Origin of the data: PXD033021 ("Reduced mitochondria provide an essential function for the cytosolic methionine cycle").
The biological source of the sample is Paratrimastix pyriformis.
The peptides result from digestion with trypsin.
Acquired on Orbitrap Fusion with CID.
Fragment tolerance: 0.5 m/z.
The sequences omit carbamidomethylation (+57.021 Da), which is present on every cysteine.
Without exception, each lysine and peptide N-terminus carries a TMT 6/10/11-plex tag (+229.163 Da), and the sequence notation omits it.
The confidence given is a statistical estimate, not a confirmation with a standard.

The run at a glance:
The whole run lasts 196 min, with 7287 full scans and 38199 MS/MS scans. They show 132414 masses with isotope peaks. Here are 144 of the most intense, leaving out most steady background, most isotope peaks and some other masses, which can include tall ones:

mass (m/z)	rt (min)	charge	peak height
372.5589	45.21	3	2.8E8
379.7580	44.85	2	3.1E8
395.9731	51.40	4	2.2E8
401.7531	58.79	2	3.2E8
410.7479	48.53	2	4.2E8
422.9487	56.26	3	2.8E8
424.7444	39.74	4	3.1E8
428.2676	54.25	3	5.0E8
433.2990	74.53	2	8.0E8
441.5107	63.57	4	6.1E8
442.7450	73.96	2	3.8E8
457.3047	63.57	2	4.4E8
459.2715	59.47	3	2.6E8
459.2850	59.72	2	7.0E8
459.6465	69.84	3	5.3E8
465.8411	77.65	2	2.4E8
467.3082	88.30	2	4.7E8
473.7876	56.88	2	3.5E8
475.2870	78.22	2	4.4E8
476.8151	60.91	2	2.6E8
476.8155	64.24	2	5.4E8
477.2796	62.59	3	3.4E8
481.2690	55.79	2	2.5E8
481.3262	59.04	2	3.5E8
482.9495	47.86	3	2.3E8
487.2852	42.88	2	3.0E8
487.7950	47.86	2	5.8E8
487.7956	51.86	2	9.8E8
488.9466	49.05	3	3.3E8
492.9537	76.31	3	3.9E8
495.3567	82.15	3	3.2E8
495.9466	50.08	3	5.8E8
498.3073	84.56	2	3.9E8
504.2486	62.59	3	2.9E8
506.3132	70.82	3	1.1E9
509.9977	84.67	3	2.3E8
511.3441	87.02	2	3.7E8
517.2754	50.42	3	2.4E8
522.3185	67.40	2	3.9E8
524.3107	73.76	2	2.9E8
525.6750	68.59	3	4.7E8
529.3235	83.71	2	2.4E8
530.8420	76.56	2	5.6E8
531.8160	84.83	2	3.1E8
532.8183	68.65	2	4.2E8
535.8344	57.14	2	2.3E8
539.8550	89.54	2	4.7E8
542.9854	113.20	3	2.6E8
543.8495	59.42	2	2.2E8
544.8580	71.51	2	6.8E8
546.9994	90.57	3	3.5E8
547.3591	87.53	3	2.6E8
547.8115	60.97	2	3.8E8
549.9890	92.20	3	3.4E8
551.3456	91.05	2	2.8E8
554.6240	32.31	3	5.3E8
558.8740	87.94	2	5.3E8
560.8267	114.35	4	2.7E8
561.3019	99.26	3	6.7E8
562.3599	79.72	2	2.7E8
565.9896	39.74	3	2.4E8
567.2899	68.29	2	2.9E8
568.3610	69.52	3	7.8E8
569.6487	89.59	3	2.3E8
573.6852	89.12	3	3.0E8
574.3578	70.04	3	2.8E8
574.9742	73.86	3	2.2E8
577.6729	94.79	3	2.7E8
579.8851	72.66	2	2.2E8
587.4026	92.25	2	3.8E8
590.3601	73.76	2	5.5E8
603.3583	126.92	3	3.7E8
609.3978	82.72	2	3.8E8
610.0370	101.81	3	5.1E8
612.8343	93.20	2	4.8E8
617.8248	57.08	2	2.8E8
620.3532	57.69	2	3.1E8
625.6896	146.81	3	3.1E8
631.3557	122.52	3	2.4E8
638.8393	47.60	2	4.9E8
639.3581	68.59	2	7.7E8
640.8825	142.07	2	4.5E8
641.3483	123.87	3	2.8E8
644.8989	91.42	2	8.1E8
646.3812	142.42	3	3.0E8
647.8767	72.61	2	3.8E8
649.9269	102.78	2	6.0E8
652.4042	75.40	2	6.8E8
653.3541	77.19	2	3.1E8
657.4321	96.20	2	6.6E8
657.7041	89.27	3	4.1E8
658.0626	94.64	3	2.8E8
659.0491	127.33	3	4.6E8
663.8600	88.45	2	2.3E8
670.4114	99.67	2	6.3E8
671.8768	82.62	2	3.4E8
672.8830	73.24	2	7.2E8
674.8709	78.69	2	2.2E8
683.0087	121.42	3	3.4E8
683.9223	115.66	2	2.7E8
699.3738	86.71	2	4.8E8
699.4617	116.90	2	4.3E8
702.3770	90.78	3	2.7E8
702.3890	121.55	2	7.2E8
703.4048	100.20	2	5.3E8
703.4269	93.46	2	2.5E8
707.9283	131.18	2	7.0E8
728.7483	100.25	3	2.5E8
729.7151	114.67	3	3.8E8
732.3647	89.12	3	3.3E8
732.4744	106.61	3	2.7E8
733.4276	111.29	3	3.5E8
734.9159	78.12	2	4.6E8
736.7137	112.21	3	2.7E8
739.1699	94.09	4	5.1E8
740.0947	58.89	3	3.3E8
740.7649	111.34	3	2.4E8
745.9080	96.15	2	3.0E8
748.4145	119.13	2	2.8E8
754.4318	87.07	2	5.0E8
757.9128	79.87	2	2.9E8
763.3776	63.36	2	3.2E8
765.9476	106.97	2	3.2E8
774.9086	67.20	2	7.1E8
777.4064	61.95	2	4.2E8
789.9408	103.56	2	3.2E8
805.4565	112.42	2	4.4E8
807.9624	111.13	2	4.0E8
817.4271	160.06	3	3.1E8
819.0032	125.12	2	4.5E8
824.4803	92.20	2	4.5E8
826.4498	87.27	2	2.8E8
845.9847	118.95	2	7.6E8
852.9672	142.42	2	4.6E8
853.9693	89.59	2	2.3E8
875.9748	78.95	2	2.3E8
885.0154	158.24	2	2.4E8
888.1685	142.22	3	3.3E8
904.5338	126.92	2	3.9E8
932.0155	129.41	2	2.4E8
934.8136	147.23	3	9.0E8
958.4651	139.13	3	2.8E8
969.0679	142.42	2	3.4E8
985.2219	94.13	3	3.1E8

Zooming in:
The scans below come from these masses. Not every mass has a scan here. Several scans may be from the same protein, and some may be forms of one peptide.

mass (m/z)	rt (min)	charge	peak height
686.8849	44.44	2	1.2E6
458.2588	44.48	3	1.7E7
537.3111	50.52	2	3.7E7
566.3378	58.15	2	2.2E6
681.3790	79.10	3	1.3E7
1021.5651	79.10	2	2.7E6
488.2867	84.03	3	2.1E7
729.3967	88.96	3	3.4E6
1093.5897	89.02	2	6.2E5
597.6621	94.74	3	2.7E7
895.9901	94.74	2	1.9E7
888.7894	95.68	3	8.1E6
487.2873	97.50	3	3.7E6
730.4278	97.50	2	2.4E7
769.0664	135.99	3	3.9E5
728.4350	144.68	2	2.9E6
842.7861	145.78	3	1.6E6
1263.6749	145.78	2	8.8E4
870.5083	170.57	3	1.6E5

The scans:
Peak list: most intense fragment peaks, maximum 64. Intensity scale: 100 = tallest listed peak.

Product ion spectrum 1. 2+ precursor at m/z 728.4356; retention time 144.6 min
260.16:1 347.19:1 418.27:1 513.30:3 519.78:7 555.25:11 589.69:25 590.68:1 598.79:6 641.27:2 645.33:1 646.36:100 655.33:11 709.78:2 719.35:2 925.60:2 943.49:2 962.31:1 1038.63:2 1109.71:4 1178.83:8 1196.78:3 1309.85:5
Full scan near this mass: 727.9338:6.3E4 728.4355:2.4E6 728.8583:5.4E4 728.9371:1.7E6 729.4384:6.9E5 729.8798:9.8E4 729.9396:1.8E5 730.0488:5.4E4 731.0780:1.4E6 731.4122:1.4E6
Suggested sequence: VALPVTDIASIQ [0.99]
Source protein: Narbonolide/10-deoxymethynolide synthase PikA1 (PAPYR_8948, A0ABQ8U9J5)
Fragment matches: 260.16: y2, 347.19: y3, 418.27: y4, 646.36: y6, 943.49: y9, 1109.71: b9, 1178.83: b10-18, 1196.78: b10, 1309.85: b11

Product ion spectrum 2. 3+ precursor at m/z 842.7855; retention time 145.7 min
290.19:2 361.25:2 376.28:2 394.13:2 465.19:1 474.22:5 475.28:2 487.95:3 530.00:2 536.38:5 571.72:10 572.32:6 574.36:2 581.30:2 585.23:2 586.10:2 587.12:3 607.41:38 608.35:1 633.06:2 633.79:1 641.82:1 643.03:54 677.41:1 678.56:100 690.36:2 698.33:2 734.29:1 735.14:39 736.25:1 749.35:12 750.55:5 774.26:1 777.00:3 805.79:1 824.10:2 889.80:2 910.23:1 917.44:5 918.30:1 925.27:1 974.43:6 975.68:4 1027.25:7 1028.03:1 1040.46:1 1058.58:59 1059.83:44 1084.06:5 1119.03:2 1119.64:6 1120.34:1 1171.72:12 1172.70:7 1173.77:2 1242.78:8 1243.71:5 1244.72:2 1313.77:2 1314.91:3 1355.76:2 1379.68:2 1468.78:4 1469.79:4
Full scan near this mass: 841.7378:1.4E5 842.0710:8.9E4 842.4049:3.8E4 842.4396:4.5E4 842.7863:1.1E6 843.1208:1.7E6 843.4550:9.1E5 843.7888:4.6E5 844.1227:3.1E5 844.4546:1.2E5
Suggested sequence: M[+15.9949]GFPAPAGPAAAALPTCLLLADR [0.99]
Source protein: Narbonolide/10-deoxymethynolide synthase PikA1 (PAPYR_8948, A0ABQ8U9J5)
Fragment matches: 290.19: y2, 361.25: y3, 474.22: y4, 475.28: y4 iso1, 530.00: y9^2+, 571.72: b10^2+, 581.30: b3, 607.41: b11^2+, 643.03: b12^2+, 678.56: b13^2+, 735.14: b14^2+, 749.35: b5, 777.00: y15^2+, 917.44: b7, 918.30: b7 iso1, 974.43: b8, 1027.25: b19^2+, 1058.58: y9, 1084.06: b20^2+, 1171.72: y10, 1172.70: y10 iso1, 1242.78: y11, 1243.71: y11 iso1, 1313.77: y12, 1468.78: b14

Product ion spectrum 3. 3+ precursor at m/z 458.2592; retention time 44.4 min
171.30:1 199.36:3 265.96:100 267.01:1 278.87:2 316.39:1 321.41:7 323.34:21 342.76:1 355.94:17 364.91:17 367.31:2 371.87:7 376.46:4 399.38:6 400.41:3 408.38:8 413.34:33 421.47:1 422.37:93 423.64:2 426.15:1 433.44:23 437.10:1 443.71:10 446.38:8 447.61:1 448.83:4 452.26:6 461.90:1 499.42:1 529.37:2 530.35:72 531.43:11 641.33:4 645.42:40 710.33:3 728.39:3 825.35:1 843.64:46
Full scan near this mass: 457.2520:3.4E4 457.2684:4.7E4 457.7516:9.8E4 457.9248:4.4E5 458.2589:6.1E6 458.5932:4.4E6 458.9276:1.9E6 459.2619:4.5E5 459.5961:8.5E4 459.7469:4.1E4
Suggested sequence: HYDPTPGK [0.99]
Source protein: Narbonolide/10-deoxymethynolide synthase PikA1 (PAPYR_8948, A0ABQ8U9J5)
Fragment matches: 265.96: b2^2+ or y3^2+, 323.34: b3^2+, 355.94: y5-18^2+, 364.91: y5^2+, 367.31: b1, 371.87: b4^2+, 376.46: y1, 413.34: b5-18^2+ or y6-18^2+, 422.37: y6^2+ or b5^2+, 433.44: y2, 530.35: y3 or b2, 645.42: b3, 728.39: y5, 843.64: y6 or b5

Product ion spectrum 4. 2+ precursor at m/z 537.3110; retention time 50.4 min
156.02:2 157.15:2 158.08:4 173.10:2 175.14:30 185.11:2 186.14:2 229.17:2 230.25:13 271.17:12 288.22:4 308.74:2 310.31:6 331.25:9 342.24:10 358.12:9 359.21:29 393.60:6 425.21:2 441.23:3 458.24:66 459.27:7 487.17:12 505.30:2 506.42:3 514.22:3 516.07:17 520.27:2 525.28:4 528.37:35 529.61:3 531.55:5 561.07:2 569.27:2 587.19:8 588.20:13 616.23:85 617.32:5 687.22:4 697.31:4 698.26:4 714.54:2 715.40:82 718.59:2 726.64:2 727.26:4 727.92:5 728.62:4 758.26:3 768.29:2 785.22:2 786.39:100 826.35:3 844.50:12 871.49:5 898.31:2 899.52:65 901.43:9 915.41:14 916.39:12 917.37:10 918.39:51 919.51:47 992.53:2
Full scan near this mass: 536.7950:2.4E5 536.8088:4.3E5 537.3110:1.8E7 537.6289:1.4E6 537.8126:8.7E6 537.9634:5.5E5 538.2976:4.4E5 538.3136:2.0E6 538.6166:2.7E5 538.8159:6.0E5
Suggested sequence: EQEVALR [0.99]
Source protein: Narbonolide/10-deoxymethynolide synthase PikA1 (PAPYR_8948, A0ABQ8U9J5)
Fragment matches: 158.08: y1-17, 175.14: y1, 271.17: y2-17, 288.22: y2, 331.25: a1, 342.24: y3-17, 358.12: y6^2+, 359.21: b1 or y3, 441.23: y4-17, 458.24: y4, 487.17: b2, 528.37: precursor-18^2+, 569.27: y5-18, 587.19: y5, 588.20: a3, 616.23: b3, 617.32: b3 iso1, 715.40: y6, 768.29: b5-18, 786.39: b5, 871.49: a6, 899.52: b6

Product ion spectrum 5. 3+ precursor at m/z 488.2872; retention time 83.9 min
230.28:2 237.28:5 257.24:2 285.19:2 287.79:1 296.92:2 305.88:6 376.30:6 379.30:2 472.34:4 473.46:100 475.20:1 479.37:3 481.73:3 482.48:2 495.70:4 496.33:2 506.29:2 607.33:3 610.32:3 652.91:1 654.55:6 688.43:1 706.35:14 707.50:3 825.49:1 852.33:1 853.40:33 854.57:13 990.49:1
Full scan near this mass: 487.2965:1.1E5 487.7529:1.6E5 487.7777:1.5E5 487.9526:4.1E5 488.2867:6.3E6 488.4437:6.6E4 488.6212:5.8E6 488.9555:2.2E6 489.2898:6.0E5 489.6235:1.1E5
Suggested sequence: FETVFHPK [0.99]
Source protein: Narbonolide/10-deoxymethynolide synthase PikA1 (PAPYR_8948, A0ABQ8U9J5)
Fragment matches: 237.28: y2^2+, 305.88: y3^2+, 376.30: y1, 379.30: y4^2+, 473.46: y2, 479.37: y6^2+, 495.70: b6^2+, 506.29: b2, 607.33: b3, 610.32: y3, 706.35: b4, 707.50: b4 iso1, 853.40: b5, 854.57: b5 iso1, 990.49: b6

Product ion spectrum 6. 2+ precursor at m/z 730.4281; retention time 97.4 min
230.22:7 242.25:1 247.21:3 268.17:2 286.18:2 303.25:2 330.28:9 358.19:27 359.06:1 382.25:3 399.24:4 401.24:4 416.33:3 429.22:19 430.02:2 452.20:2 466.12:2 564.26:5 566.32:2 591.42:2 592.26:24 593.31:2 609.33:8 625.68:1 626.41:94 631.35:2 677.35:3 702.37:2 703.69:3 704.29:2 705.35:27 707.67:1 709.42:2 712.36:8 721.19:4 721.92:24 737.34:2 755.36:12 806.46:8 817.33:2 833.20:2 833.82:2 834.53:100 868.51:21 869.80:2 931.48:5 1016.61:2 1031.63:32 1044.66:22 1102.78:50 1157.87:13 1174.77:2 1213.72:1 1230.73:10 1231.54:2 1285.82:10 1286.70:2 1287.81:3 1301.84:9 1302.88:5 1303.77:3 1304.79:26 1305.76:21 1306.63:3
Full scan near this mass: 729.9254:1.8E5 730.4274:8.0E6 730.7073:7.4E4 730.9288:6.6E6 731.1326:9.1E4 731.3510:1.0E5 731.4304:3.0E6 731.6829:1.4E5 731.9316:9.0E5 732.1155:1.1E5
Suggested sequence: QAYLEPILQR [0.99]
Source protein: Narbonolide/10-deoxymethynolide synthase PikA1 (PAPYR_8948, A0ABQ8U9J5)
Fragment matches: 330.28: a1, 358.19: b1, 359.06: b1 iso1, 399.24: y3-17, 401.24: a2, 416.33: y3, 429.22: b2, 564.26: a3, 592.26: b3, 593.31: b3 iso1, 609.33: y5-17, 626.41: y5, 677.35: a4, 705.35: b4, 755.36: y6, 806.46: a5, 817.33: b5-17, 834.53: b5, 868.51: y7, 931.48: b6, 1031.63: y8, 1044.66: b7, 1102.78: y9, 1157.87: b8, 1285.82: b9, 1286.70: b9 iso1

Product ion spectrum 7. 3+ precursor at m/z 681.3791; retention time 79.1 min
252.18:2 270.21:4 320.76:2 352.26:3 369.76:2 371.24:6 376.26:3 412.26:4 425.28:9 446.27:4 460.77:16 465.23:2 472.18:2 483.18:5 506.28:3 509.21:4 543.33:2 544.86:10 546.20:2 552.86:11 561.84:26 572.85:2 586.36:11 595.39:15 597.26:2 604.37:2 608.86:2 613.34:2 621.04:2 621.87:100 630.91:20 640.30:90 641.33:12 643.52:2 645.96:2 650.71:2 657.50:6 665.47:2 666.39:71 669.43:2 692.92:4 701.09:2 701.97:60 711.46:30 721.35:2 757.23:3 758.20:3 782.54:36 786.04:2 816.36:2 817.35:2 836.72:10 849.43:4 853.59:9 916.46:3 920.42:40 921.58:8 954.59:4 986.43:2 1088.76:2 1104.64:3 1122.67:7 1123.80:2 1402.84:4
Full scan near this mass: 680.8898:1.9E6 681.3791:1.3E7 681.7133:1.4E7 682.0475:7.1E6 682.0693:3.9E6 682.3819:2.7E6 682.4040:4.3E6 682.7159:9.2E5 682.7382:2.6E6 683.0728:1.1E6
Suggested sequence: YISQQAPATAAAPATPVR [0.99]
Source protein: Narbonolide/10-deoxymethynolide synthase PikA1 (PAPYR_8948, A0ABQ8U9J5)
Fragment matches: 371.24: y3, 425.28: b5^2+, 460.77: b6^2+, 472.18: y4, 506.28: b2, 543.33: y5, 544.86: b8^2+, 552.86: y12-18^2+, 561.84: y12^2+, 586.36: b9-18^2+, 595.39: b9^2+, 597.26: y13^2+, 621.87: b10-18^2+, 630.91: b10^2+, 640.30: y6, 641.33: y6 iso1, 657.50: b11-18^2+, 666.39: b11^2+, 692.92: b12-18^2+, 701.97: b12^2+, 711.46: y7, 721.35: b4, 782.54: y8, 786.04: b14^2+, 836.72: b15^2+, 849.43: b5, 853.59: y9, 920.42: b6, 921.58: b6 iso1, 954.59: y10, 1088.76: b8, 1104.64: y12-18, 1122.67: y12, 1123.80: y12 iso1, 1402.84: b12

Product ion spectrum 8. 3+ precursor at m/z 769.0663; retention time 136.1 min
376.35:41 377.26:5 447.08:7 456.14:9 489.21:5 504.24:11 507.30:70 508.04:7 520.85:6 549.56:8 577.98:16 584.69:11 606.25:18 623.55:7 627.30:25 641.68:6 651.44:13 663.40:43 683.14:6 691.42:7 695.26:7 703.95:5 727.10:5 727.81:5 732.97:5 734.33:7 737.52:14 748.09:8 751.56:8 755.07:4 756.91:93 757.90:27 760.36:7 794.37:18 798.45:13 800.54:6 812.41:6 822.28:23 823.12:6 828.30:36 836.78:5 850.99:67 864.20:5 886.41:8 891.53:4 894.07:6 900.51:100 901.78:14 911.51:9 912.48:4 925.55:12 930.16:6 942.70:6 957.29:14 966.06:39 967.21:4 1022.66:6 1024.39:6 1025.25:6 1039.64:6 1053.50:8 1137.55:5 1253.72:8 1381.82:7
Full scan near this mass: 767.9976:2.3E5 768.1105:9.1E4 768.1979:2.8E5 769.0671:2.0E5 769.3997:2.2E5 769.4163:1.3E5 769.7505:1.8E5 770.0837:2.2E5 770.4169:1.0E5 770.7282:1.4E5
Suggested sequence: SLGDPIEVGAICNVFGGQSR [0.90]
Source protein: Narbonolide/10-deoxymethynolide synthase PikA1 (PAPYR_8948, A0ABQ8U9J5)
Fragment matches: 447.08: y4, 504.24: y5, 584.69: b10^2+, 651.44: y6, 683.14: y13^2+, 794.37: b6-18, 812.41: b6, 828.30: b14^2+, 901.78: b15^2+, 1024.39: y9, 1137.55: y10

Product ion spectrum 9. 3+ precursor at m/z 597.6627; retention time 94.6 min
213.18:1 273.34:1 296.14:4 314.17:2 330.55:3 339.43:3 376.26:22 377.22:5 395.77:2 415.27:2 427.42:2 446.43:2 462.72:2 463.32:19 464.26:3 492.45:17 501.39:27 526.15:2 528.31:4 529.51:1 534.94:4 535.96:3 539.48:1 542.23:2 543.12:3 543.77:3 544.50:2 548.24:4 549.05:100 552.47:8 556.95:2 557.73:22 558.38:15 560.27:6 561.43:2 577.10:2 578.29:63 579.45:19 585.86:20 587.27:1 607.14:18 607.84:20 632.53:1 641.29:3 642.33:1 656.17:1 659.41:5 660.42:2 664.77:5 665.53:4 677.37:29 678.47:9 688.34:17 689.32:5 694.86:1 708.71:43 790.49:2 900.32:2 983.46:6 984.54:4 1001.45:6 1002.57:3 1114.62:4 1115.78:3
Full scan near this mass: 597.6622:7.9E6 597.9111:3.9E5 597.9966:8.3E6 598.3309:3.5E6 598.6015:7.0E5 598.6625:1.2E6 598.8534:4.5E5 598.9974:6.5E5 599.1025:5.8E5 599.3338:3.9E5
Suggested sequence: ANICPDTLVDSK [0.99]
Source protein: Narbonolide/10-deoxymethynolide synthase PikA1 (PAPYR_8948, A0ABQ8U9J5)
Fragment matches: 339.43: y4^2+, 376.26: y1, 377.22: y1 iso1, 415.27: b2, 463.32: y2, 464.26: y2 iso1, 492.45: b7-18^2+, 501.39: b7^2+, 528.31: b3, 529.51: b3 iso1, 549.05: b8-18^2+, 552.47: y8^2+, 557.73: b8^2+, 560.27: y3-18, 561.43: y3-18 iso1, 578.29: y3, 579.45: y3 iso1, 607.14: b9^2+, 659.41: y4-18, 660.42: y4-18 iso1, 664.77: b10^2+, 677.37: y4, 678.47: y4 iso1, 688.34: b4, 689.32: b4 iso1, 708.71: b11^2+, 790.49: y5, 900.32: b6, 983.46: b7-18, 984.54: b7-18 iso1, 1001.45: b7, 1002.57: b7 iso1, 1114.62: b8

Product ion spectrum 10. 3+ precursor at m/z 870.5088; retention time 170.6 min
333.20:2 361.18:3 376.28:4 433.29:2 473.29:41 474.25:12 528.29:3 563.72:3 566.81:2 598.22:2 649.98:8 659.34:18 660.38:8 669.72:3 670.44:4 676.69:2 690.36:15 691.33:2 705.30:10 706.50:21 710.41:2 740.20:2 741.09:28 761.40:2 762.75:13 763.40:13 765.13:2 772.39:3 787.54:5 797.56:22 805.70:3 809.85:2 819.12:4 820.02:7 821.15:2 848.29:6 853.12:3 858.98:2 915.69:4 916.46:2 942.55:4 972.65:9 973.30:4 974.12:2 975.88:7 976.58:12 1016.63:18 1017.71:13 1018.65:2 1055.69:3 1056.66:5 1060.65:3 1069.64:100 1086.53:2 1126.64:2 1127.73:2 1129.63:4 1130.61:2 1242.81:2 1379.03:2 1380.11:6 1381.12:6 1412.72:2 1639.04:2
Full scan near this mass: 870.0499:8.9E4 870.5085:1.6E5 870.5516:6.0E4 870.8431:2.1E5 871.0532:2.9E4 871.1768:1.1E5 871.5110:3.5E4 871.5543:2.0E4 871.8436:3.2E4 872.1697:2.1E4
Suggested sequence: GVIN[+0.9840]SAGLLADGLLLGQQWPK [0.80]
Source protein: Narbonolide/10-deoxymethynolide synthase PikA1 (PAPYR_8948, A0ABQ8U9J5), if the peptide is right
Fragment matches: 376.28: y1, 473.29: y2, 474.25: y2 iso1, 649.98: b12^2+, 659.34: y3, 660.38: y3 iso1, 706.50: b13^2+, 763.40: b14^2+, 772.39: b6, 787.54: y4, 848.29: b16^2+, 915.69: y5, 942.55: b8, 972.65: y6, 1055.69: b9, 1126.64: b10

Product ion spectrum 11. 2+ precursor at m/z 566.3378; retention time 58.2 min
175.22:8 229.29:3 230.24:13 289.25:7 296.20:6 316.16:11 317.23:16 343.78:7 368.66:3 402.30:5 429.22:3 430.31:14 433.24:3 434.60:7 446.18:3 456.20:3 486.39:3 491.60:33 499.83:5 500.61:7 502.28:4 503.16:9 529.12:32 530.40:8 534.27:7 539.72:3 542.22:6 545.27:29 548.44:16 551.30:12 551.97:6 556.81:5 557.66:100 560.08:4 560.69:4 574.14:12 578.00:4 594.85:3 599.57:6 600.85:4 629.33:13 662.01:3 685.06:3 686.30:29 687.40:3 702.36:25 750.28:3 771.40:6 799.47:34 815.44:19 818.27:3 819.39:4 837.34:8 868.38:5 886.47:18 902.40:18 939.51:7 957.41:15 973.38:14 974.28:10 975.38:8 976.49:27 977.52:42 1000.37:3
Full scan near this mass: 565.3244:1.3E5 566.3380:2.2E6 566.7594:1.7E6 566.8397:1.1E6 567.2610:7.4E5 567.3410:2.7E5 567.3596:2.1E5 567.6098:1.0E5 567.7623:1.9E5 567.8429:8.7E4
Suggested sequence: SIQAGLSAR [0.99]
Source protein: Narbonolide/10-deoxymethynolide synthase PikA1 (PAPYR_8948, A0ABQ8U9J5)
Fragment matches: 175.22: y1, 289.25: a1, 316.16: y3-17, 317.23: b1, 402.30: a2, 429.22: y4-17, 430.31: b2, 446.18: y4, 503.16: y5, 530.40: a3, 557.66: precursor-18^2+, 574.14: y6, 629.33: b4, 686.30: b5, 687.40: b5 iso1, 702.36: y7, 771.40: a6, 799.47: b6, 815.44: y8, 868.38: b7-18, 886.47: b7, 939.51: b8-18, 957.41: b8

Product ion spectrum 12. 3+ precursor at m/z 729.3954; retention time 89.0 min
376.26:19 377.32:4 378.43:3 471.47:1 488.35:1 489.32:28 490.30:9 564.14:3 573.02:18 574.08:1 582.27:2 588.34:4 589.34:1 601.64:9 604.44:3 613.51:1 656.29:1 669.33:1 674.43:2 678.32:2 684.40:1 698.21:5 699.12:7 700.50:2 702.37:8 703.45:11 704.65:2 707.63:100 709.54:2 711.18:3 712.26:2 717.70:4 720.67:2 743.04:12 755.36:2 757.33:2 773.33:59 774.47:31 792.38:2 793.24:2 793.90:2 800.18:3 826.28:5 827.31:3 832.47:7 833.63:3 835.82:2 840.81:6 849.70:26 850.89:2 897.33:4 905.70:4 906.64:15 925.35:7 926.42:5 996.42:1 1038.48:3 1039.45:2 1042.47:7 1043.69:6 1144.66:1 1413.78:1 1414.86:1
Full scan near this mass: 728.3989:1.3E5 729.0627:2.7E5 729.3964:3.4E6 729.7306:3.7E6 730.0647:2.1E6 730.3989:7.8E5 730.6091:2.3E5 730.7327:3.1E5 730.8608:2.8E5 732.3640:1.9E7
Suggested sequence: SNGLTAPN[+0.9840]GPSQEDVIK [0.95]
Source protein: Narbonolide/10-deoxymethynolide synthase PikA1 (PAPYR_8948, A0ABQ8U9J5)
Fragment matches: 376.26: y1, 377.32: y1 iso1, 489.32: y2, 490.30: y2 iso1, 573.02: y8^2+, 588.34: y3, 589.34: y3 iso1, 601.64: y9^2+, 674.43: a5, 702.37: b5, 703.45: y4, 707.63: y11^2+, 743.04: y12^2+, 773.33: b6, 774.47: b6 iso1, 793.90: y13^2+, 832.47: y5, 833.63: y5 iso1, 849.70: b15^2+ or y14^2+, 1042.47: b9, 1144.66: y8

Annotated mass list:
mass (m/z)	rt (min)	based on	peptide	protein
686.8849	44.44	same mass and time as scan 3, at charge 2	HYDPTPGK	Narbonolide/10-deoxymethynolide synthase PikA1 (A0ABQ8U9J5)
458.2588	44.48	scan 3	HYDPTPGK	Narbonolide/10-deoxymethynolide synthase PikA1 (A0ABQ8U9J5)
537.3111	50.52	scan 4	EQEVALR	Narbonolide/10-deoxymethynolide synthase PikA1 (A0ABQ8U9J5)
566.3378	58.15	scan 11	SIQAGLSAR	Narbonolide/10-deoxymethynolide synthase PikA1 (A0ABQ8U9J5)
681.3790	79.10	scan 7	YISQQAPATAAAPATPVR	Narbonolide/10-deoxymethynolide synthase PikA1 (A0ABQ8U9J5)
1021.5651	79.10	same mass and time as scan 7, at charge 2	YISQQAPATAAAPATPVR	Narbonolide/10-deoxymethynolide synthase PikA1 (A0ABQ8U9J5)
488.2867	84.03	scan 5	FETVFHPK	Narbonolide/10-deoxymethynolide synthase PikA1 (A0ABQ8U9J5)
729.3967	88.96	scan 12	SNGLTAPN[+0.9840]GPSQEDVIK	Narbonolide/10-deoxymethynolide synthase PikA1 (A0ABQ8U9J5)
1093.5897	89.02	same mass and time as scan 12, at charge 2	SNGLTAPN[+0.9840]GPSQEDVIK	Narbonolide/10-deoxymethynolide synthase PikA1 (A0ABQ8U9J5)
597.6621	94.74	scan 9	ANICPDTLVDSK	Narbonolide/10-deoxymethynolide synthase PikA1 (A0ABQ8U9J5)
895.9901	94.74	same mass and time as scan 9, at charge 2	ANICPDTLVDSK	Narbonolide/10-deoxymethynolide synthase PikA1 (A0ABQ8U9J5)
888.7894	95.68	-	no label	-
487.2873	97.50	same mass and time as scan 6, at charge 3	QAYLEPILQR	Narbonolide/10-deoxymethynolide synthase PikA1 (A0ABQ8U9J5)
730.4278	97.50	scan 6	QAYLEPILQR	Narbonolide/10-deoxymethynolide synthase PikA1 (A0ABQ8U9J5)
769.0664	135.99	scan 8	SLGDPIEVGAICNVFGGQSR	Narbonolide/10-deoxymethynolide synthase PikA1 (A0ABQ8U9J5)
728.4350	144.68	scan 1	VALPVTDIASIQ	Narbonolide/10-deoxymethynolide synthase PikA1 (A0ABQ8U9J5)
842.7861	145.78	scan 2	M[+15.9949]GFPAPAGPAAAALPTCLLLADR	Narbonolide/10-deoxymethynolide synthase PikA1 (A0ABQ8U9J5)
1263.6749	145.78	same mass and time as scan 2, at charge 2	M[+15.9949]GFPAPAGPAAAALPTCLLLADR	Narbonolide/10-deoxymethynolide synthase PikA1 (A0ABQ8U9J5)
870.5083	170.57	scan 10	GVIN[+0.9840]SAGLLADGLLLGQQWPK (uncertain)	Narbonolide/10-deoxymethynolide synthase PikA1 (A0ABQ8U9J5), if the peptide is right

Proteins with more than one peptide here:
- Scans 1, 2, 3, 4, 5, 6, 7, 8, 9, 11 and 12: 11 peptides of Narbonolide/10-deoxymethynolide synthase PikA1 (PAPYR_8948, A0ABQ8U9J5). These scans cover residues 4498-4520, 4708-4714, 4849-4856, 4990-4999, 5125-5142, 5248-5255, 5308-5319, 5474-5490, 5514-5533 and 5706-5723 of its 17079 residues. Scan 10 may belong here too.